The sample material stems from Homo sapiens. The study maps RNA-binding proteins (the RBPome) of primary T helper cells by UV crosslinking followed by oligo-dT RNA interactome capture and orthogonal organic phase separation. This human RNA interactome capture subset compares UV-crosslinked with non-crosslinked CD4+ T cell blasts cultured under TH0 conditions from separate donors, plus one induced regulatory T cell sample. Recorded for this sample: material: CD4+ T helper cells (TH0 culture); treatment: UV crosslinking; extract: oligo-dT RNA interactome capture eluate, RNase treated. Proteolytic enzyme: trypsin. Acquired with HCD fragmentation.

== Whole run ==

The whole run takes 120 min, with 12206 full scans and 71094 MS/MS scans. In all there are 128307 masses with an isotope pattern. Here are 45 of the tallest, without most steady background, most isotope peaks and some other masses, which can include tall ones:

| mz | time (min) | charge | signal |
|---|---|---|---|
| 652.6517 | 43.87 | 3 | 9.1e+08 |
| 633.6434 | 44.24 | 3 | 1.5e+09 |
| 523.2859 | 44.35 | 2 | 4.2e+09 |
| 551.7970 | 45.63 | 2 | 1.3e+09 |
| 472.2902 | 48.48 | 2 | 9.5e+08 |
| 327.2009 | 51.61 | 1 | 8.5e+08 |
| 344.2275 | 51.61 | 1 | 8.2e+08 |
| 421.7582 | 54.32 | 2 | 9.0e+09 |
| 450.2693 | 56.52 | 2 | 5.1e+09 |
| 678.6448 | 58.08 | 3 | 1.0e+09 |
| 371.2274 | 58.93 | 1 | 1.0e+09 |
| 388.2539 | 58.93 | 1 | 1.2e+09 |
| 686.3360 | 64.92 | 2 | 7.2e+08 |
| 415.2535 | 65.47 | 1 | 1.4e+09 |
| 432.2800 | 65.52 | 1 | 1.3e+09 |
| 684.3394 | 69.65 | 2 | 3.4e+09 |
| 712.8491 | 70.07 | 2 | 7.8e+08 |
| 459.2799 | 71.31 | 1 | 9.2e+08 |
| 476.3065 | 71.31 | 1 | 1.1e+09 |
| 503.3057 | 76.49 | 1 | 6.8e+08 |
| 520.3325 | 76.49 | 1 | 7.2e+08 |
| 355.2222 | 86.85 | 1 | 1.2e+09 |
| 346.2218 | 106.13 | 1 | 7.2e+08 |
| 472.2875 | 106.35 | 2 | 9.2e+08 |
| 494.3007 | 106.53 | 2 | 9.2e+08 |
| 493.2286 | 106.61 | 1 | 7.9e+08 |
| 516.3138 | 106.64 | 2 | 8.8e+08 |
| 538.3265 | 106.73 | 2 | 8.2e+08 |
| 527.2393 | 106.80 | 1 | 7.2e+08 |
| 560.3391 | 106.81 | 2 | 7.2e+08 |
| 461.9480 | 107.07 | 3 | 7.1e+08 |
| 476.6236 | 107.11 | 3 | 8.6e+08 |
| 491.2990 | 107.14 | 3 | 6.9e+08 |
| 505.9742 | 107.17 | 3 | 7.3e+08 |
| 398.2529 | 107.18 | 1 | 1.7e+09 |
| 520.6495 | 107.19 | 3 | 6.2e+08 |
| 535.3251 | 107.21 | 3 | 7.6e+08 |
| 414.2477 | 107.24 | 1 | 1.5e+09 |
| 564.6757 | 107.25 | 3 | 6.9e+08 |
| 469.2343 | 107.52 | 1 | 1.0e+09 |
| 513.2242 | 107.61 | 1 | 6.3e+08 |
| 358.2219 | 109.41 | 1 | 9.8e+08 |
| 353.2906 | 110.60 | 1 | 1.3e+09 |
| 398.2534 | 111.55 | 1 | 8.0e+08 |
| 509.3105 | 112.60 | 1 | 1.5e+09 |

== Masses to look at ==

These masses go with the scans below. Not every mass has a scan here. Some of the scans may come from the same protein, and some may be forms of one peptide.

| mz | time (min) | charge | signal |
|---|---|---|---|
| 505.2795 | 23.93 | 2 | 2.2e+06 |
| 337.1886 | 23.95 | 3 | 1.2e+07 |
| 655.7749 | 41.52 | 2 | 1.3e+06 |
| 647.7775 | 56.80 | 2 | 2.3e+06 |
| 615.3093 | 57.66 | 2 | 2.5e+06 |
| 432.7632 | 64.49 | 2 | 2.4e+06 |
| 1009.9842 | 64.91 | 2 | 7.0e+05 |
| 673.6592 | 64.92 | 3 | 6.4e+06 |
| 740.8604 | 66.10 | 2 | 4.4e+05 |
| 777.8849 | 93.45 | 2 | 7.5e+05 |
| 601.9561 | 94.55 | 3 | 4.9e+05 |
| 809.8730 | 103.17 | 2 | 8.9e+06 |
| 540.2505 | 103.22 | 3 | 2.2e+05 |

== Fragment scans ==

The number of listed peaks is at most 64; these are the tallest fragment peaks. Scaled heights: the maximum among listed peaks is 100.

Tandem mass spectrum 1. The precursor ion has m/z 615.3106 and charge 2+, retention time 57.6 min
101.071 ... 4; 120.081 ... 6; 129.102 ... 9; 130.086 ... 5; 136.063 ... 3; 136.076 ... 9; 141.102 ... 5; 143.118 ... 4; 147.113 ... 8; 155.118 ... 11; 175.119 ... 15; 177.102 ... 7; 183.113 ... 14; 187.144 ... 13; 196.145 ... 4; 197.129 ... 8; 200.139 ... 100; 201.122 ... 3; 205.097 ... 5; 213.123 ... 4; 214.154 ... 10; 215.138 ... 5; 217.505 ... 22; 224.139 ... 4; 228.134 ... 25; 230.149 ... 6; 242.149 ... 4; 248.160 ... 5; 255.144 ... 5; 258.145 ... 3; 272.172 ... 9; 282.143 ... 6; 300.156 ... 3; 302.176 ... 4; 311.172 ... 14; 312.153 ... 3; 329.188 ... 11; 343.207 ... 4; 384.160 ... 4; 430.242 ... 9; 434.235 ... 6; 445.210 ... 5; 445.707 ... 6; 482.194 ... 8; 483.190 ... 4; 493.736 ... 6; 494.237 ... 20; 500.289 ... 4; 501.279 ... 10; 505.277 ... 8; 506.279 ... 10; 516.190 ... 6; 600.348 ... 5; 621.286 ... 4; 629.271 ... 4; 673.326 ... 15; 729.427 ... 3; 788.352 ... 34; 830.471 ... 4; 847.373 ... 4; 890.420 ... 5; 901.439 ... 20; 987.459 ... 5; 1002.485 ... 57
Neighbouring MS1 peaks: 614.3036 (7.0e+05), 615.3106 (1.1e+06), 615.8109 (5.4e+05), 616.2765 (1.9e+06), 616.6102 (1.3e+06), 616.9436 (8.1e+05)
Annotation: y_1 = 175.119, int. IT-CO = 187.144, int. IT-H2O = 197.129, a_2 = 200.139, int. IT = 215.138, b_2 = 228.134, y_2-NH3 = 255.144, y_2 = 272.172, b_3-H2O = 311.172, b_3-NH3 = 312.153, y_3 = 343.207, y_4 = 430.242, y_5 = 501.279, y_6 = 673.326, y_7 = 788.352, y_8 = 901.439, y_9 = 1002.485
Peptide matches:
* NITLDD(cam)ASAPR (confidence 0.75)
Source protein: Cold shock domain-containing protein E1 (CSDE1, O75534), if the peptide is right

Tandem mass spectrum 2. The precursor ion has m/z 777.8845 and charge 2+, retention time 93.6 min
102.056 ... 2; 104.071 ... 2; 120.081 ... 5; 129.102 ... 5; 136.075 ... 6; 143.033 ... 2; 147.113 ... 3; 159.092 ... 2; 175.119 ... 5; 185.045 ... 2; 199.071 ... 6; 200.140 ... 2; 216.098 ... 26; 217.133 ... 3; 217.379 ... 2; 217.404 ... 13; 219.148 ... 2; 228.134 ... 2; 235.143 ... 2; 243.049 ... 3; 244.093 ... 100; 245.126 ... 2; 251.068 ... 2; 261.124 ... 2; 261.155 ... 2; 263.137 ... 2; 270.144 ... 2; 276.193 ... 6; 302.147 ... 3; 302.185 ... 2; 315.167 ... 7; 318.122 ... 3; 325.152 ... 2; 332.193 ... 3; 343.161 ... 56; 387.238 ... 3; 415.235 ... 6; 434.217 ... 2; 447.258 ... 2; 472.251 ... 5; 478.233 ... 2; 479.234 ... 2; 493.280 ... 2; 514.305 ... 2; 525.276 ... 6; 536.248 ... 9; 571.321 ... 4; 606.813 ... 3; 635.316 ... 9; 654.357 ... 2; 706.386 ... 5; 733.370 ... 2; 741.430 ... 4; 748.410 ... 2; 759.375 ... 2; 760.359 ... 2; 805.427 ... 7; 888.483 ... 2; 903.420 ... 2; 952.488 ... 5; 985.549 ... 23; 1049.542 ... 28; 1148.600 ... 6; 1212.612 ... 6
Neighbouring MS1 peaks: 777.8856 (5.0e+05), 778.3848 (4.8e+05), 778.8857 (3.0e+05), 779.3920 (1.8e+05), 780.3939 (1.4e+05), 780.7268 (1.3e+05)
Annotation: immonium E = 102.056, immonium F = 120.081, y_1-H2O = 129.102, immonium Y = 136.075, y_1 = 147.113, a_2 = 216.098, int. PF-CO = 217.133, int. VY-CO = 235.143, b_2 = 244.093, int. PF = 245.126, int. YP = 261.124, y_2 = 261.155, int. VY = 263.137, int. PFG = 302.147, a_3 = 315.167, b_3-H2O = 325.152, y_3 = 332.193, b_3 = 343.161, int. PFGI = 415.235, y_5-CH4SO = 472.251, y_4 = 479.234, y_10-CH4SO^2 = 493.280, int. PFGIV = 514.305, y_10^2 = 525.276, y_5 = 536.248, y_6-CH4SO = 571.321, y_11^2 = 606.813, y_6 = 635.316, y_8-CH4SO = 741.430, y_7 = 748.410, y_8 = 805.427, y_9 = 952.488, y_10-CH4SO = 985.549, y_10 = 1049.542, y_11 = 1212.612
Peptide matches:
* (cam)-GEVYPFGIVGM(ox)ANK (confidence 0.45)
* GE(cam)VYPFGIVGM(ox)ANK (confidence 0.25)
The fragments leave the site open.
Source protein: Cold shock domain-containing protein E1 (CSDE1, O75534), if the peptide is right

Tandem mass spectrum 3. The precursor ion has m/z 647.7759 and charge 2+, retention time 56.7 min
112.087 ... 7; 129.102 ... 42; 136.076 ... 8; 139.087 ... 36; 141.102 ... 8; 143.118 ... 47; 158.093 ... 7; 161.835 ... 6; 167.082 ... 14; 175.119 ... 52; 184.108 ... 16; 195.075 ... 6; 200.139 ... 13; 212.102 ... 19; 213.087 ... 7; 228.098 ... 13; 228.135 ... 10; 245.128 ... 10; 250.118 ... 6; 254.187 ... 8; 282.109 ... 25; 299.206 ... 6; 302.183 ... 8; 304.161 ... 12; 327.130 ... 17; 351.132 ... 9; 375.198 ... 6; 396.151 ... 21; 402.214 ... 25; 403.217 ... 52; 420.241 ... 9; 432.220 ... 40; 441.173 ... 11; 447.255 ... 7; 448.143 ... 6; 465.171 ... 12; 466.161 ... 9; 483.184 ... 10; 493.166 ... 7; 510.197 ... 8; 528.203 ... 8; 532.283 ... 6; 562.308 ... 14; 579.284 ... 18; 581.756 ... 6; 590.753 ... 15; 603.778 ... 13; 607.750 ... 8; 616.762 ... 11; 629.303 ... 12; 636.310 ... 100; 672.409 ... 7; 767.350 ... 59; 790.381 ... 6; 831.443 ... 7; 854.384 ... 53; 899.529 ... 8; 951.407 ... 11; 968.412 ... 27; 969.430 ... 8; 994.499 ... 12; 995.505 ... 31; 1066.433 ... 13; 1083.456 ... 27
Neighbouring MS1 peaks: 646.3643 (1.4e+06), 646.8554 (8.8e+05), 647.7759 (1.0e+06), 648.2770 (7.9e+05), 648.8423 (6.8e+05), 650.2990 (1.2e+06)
Annotation: immonium R-NH3 = 112.087, y_1-NH3 = 158.093, y_1 = 175.119, a_2 = 184.108, b_2 = 212.102, int. PD = 213.087, y_2 = 304.161, b_3 = 327.130, y_3 = 375.198, y_4 = 432.220, b_4 = 441.173, b_5-H2O = 510.197, b_5 = 528.203, y_5 = 579.284, y_11-H2O^2 = 581.756, y_11^2 = 590.753, y_6 = 636.310, y_7 = 767.350, y_8 = 854.384, y_9-NH3 = 951.407, y_10-NH3 = 1066.433, y_10 = 1083.456
Peptide matches:
* (cam)-GPDNSMGFGAER (confidence 0.85)
Source protein: Cold shock domain-containing protein E1 (CSDE1, O75534)

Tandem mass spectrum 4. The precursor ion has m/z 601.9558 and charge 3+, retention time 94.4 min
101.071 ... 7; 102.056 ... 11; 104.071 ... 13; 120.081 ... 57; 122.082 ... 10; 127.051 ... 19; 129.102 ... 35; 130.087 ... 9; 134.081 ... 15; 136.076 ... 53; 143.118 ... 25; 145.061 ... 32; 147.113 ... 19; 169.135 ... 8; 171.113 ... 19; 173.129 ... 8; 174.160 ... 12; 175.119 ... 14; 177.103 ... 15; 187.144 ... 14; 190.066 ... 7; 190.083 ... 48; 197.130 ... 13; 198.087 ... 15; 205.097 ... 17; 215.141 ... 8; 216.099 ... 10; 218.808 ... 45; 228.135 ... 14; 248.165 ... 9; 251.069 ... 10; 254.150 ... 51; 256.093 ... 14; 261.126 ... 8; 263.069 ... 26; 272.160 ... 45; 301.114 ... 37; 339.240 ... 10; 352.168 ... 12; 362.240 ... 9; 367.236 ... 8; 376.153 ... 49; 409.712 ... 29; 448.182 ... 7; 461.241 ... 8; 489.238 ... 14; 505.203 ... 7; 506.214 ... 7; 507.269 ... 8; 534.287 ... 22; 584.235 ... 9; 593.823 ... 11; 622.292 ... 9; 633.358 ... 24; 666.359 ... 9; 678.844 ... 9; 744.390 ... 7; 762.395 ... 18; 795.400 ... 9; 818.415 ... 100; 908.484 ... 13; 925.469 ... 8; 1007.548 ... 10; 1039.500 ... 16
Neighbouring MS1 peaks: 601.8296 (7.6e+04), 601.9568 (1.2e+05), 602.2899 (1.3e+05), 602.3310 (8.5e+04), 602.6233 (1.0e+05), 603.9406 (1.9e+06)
Annotation: immonium Q = 101.071, immonium E = 102.056, immonium F = 120.081, y_1-H2O = 129.102, y_1-NH3 = 130.087, immonium Y = 136.076, a_1 = 145.061, y_1 = 147.113, b_2 = 301.114, int. FGF = 352.168, y_3 = 362.240, b_3 = 448.182, b_4 = 505.203, y_5 = 534.287, y_6 = 633.358, y_12^2 = 678.844, y_7-H2O = 744.390, y_7 = 762.395, y_8 = 925.469, y_9 = 1039.500
Peptide matches:
* (cam)-DQFGFINYEVGDSKK (confidence 0.60)
* D(cam)QFGFINYEVGDSKK (confidence 0.15)
The fragments leave the site open.
Source protein: Cold shock domain-containing protein E1 (CSDE1, O75534), if the peptide is right

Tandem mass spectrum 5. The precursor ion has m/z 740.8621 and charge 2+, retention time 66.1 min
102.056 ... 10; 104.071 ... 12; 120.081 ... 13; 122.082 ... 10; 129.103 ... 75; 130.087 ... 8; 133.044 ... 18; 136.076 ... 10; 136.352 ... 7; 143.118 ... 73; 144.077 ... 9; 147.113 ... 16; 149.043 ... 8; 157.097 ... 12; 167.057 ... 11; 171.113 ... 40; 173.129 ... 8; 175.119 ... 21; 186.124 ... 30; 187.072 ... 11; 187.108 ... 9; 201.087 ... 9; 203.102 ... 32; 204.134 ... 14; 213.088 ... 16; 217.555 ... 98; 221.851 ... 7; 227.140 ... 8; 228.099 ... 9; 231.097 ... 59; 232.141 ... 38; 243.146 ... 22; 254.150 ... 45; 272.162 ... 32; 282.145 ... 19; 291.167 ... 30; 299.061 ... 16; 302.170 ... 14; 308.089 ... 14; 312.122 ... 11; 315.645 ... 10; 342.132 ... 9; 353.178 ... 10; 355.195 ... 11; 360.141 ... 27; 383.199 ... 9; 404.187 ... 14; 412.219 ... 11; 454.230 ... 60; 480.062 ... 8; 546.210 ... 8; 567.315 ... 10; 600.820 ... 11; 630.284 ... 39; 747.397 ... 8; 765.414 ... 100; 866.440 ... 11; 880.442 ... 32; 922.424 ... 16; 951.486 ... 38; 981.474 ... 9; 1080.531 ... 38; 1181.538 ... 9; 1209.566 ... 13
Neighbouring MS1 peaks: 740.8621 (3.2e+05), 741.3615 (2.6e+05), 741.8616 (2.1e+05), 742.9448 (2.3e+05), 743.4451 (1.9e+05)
Annotation: immonium E = 102.056, y_1-H2O = 129.103, y_1-NH3 = 130.087, immonium Y = 136.076, a_2 = 143.118, y_1 = 147.113, b_2 = 171.113, y_2-H2O = 186.124, int. AD = 187.072, y_2-NH3 = 187.108, int. EA = 201.087, int. TE-CO = 203.102, y_2 = 204.134, int. DP = 213.088, int. TE = 231.097, b_3-H2O = 254.150, b_3 = 272.162, y_3 = 291.167, int. TEE-H2O = 342.132, int. TEE = 360.141, y_4 = 454.230, y_5 = 567.315, y_7 = 765.414, y_8 = 880.442, y_9 = 951.486, y_10 = 1080.531, y_11 = 1209.566
Peptide matches:
* GITEEADPTIYSGK (confidence 0.99)
Source protein: Cold shock domain-containing protein E1 (CSDE1, O75534)

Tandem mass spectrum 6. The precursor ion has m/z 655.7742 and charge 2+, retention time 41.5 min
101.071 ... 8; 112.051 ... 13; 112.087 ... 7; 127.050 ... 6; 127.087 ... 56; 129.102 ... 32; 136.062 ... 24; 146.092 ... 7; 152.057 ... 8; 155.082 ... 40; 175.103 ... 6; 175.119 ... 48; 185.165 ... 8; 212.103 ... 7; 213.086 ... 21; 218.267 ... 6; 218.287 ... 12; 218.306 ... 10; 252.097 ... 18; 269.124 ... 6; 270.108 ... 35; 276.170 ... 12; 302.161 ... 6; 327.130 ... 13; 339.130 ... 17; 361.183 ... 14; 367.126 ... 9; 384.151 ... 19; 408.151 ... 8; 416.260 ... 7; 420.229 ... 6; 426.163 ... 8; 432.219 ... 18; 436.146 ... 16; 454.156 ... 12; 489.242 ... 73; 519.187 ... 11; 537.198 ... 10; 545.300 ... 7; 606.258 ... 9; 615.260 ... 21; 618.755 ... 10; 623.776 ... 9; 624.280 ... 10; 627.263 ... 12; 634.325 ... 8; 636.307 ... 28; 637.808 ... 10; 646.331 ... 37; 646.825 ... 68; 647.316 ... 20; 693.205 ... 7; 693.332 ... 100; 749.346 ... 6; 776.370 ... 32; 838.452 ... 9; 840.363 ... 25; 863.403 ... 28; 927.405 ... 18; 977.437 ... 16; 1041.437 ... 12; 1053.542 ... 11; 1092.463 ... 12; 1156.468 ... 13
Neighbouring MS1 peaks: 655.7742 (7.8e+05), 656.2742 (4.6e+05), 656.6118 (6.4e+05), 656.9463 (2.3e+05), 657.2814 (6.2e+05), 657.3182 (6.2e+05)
Annotation: immonium R-NH3 = 112.087, a_2 = 127.087, b_2 = 155.082, y_1 = 175.119, int. PD = 213.086, b_3-H2O = 252.097, b_3 = 270.108, int. PDN = 327.130, y_2 = 361.183, b_4-NH3 = 367.126, b_4 = 384.151, y_3 = 432.219, b_5-NH3 = 454.156, y_4 = 489.242, y_11-NH3^2 = 618.755, precursor-CH4SO^2 = 623.776, precursor-CH4SO^2 iso1 = 624.280, y_11^2 = 627.263, y_5 = 636.307, y_6 = 693.332, y_7-CH4SO = 776.370, y_7 = 840.363, y_8-CH4SO = 863.403, y_8 = 927.405, y_9-CH4SO = 977.437, y_9 = 1041.437, y_10-CH4SO = 1092.463, y_10 = 1156.468
Peptide matches:
* GPDNSM(ox)GFGAE(cam)R (confidence 0.90)
Source protein: Cold shock domain-containing protein E1 (CSDE1, O75534)

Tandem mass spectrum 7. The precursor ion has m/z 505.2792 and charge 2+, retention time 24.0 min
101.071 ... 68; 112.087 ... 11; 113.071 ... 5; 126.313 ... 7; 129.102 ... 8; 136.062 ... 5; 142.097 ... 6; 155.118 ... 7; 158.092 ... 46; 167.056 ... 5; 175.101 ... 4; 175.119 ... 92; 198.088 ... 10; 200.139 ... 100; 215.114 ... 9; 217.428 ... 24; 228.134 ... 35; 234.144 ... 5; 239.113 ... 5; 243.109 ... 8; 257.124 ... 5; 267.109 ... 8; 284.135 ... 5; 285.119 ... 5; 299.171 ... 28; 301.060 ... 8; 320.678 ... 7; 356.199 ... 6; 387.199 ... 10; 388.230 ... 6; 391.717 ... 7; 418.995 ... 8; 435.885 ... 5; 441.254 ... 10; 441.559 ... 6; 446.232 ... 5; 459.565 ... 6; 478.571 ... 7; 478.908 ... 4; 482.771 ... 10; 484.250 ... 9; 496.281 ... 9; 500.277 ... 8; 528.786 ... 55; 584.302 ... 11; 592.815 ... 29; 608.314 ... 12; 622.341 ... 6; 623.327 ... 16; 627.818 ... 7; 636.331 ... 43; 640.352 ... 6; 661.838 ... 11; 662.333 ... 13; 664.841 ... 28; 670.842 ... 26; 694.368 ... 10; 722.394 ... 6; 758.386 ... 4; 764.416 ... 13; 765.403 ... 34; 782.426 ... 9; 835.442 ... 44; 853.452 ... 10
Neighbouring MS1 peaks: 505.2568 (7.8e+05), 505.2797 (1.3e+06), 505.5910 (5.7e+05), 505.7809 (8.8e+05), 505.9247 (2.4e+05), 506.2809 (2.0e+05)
Annotation: a_1 = 101.071, immonium R-NH3 = 112.087, y_1-NH3 = 158.092, y_1 = 175.119, a_2 = 200.139, b_2 = 228.134, b_3 = 299.171, y_5^2 = 320.678, y_6^2 = 356.199, y_3 = 387.199, y_7^2 = 391.717, y_8^2 = 441.254, y_5-H2O = 622.341, y_5-NH3 = 623.327, y_5 = 640.352, y_6-NH3 = 694.368, y_7-H2O = 764.416, y_7-NH3 = 765.403, y_7 = 782.426, b_8 = 835.442
Peptide matches:
* (cam)-AVAAPRPDR (confidence 0.85)
Source protein: Cold shock domain-containing protein E1 (CSDE1, O75534)

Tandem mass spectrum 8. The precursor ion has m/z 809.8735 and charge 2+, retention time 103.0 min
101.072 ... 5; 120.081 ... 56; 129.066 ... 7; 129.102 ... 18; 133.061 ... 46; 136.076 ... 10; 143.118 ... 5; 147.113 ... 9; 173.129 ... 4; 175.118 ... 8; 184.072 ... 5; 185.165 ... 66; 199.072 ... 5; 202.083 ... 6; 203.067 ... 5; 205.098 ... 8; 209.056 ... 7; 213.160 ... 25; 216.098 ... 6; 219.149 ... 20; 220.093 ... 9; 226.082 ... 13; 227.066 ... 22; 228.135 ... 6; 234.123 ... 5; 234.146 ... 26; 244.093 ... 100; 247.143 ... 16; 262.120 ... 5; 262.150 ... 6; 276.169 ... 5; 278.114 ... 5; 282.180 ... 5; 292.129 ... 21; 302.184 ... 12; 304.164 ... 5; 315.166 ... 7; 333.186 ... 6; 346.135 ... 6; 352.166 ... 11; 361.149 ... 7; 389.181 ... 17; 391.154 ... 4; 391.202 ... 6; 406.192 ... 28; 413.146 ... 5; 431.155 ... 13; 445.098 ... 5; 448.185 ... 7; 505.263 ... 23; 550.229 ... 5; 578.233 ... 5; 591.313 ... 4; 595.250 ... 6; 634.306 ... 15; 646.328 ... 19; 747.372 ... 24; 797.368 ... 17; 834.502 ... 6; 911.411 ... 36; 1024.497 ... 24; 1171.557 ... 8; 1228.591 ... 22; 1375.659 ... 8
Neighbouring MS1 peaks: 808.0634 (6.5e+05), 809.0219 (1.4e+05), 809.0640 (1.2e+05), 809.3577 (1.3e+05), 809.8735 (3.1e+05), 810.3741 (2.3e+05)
Annotation: immonium Q = 101.072, immonium F = 120.081, y_1-H2O = 129.102, immonium Y = 136.076, y_1 = 147.113, int. DS = 203.067, int. FG = 205.098, a_2 = 216.098, b_2-H2O = 226.082, b_2-NH3 = 227.066, int. IN = 228.135, y_2 = 234.146, b_2 = 244.093, int. NY = 278.114, int. FGF = 352.166, y_4 = 406.192, b_4-NH3 = 431.155, b_4 = 448.185, y_5 = 505.263, b_5-NH3 = 578.233, b_5 = 595.250, y_6 = 634.306, y_7 = 797.368, y_8 = 911.411, y_9 = 1024.497, y_10 = 1171.557, y_11 = 1228.591, y_12 = 1375.659
Peptide matches:
* DQFGFINYEVGDSK (confidence 0.99)
Source protein: Cold shock domain-containing protein E1 (CSDE1, O75534)

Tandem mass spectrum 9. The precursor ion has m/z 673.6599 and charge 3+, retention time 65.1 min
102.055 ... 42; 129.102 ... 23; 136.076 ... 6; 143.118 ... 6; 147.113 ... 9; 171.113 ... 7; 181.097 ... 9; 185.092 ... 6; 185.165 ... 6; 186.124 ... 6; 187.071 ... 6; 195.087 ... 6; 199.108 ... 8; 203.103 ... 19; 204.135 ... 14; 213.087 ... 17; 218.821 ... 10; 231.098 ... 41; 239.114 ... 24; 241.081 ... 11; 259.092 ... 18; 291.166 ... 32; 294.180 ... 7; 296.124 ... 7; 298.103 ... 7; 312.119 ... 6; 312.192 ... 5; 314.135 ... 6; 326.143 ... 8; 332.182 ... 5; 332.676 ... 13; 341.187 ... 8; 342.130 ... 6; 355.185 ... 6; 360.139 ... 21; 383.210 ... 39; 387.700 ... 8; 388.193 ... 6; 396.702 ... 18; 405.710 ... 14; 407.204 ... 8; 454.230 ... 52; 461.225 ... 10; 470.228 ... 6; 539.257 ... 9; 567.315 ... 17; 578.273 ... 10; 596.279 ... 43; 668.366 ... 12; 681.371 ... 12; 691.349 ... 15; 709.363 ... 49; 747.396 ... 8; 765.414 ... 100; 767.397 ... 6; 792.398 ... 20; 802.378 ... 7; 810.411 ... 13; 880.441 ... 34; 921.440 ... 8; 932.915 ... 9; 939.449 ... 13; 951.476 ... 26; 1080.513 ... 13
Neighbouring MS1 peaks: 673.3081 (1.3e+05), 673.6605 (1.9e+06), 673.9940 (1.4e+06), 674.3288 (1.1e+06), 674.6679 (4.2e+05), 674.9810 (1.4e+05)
Against scan 5, this peptide measures about 538.25 Da heavier. Recurring here: scan 5's y_2, y_3, y_4, y_5, y_7, y_8, y_9 and y_10. Shifted by that mass: scan 5's b_2 to 709.363 (b_7 here), b_3 to 810.411 (b_8 here).
Annotation: immonium E = 102.055, y_1-H2O = 129.102, immonium Y = 136.076, int. GI-CO = 143.118, y_1 = 147.113, int. GI = 171.113, int. PT-H2O = 181.097, int. DP-CO = 185.092, y_2-H2O = 186.124, int. AD = 187.071, int. PT = 199.108, int. TE-CO = 203.103, y_2 = 204.135, int. DP = 213.087, int. TE = 231.098, b_2 = 239.114, int. EE-H2O = 241.081, int. EE = 259.092, y_3 = 291.166, int. PTI-H2O = 294.180, int. DPT-H2O = 296.124, int. PTI = 312.192, int. DPT = 314.135, b_3 = 326.143, int. TEE-H2O = 342.130, b_7^2 = 355.185, int. TEE = 360.139, y_7^2 = 383.210, b_8-H2O^2 = 396.702, b_8^2 = 405.710, b_4-H2O = 407.204, y_4 = 454.230, b_9-H2O^2 = 461.225, b_9^2 = 470.228, b_5 = 539.257, y_5 = 567.315, b_6-H2O = 578.273, b_6 = 596.279, y_6 = 668.366, a_7 = 681.371, b_7-H2O = 691.349, b_7 = 709.363, y_7-H2O = 747.396, y_7 = 765.414, b_8-H2O = 792.398, b_8 = 810.411, y_8 = 880.441, b_9-H2O = 921.440, b_9 = 939.449, y_9 = 951.476, y_10 = 1080.513
Peptide matches:
* THSVNGITEEADPTIYSGK (confidence 0.99)
Source protein: Cold shock domain-containing protein E1 (CSDE1, O75534)

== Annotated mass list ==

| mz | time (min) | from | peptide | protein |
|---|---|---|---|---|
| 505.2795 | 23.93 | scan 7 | (cam)-AVAAPRPDR | CSDE1 |
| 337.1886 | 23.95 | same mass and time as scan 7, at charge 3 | (cam)-AVAAPRPDR | CSDE1 |
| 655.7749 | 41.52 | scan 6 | GPDNSM(ox)GFGAE(cam)R | CSDE1 |
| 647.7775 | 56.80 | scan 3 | (cam)-GPDNSMGFGAER | CSDE1 |
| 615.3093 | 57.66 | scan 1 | NITLDD(cam)ASAPR (uncertain) | CSDE1, if the peptide is right |
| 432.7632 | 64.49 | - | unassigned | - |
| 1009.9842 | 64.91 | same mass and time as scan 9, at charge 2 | THSVNGITEEADPTIYSGK | CSDE1 |
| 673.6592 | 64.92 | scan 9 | THSVNGITEEADPTIYSGK | CSDE1 |
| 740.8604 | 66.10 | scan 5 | GITEEADPTIYSGK | CSDE1 |
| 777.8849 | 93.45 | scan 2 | (cam)-GEVYPFGIVGM(ox)ANK (only a guess) | CSDE1, if the peptide is right |
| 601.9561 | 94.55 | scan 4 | (cam)-DQFGFINYEVGDSKK (uncertain) | CSDE1, if the peptide is right |
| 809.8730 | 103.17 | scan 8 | DQFGFINYEVGDSK | CSDE1 |
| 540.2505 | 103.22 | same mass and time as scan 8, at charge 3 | DQFGFINYEVGDSK | CSDE1 |

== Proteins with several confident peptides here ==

- Scans 3, 5, 6, 7, 8 and 9: 5 peptides of Cold shock domain-containing protein E1 (CSDE1, O75534). These scans cover residues 582-600, 683-696, 744-752 and 778-789 of its 798 residues. Scans 1, 2 and 4 may belong here too.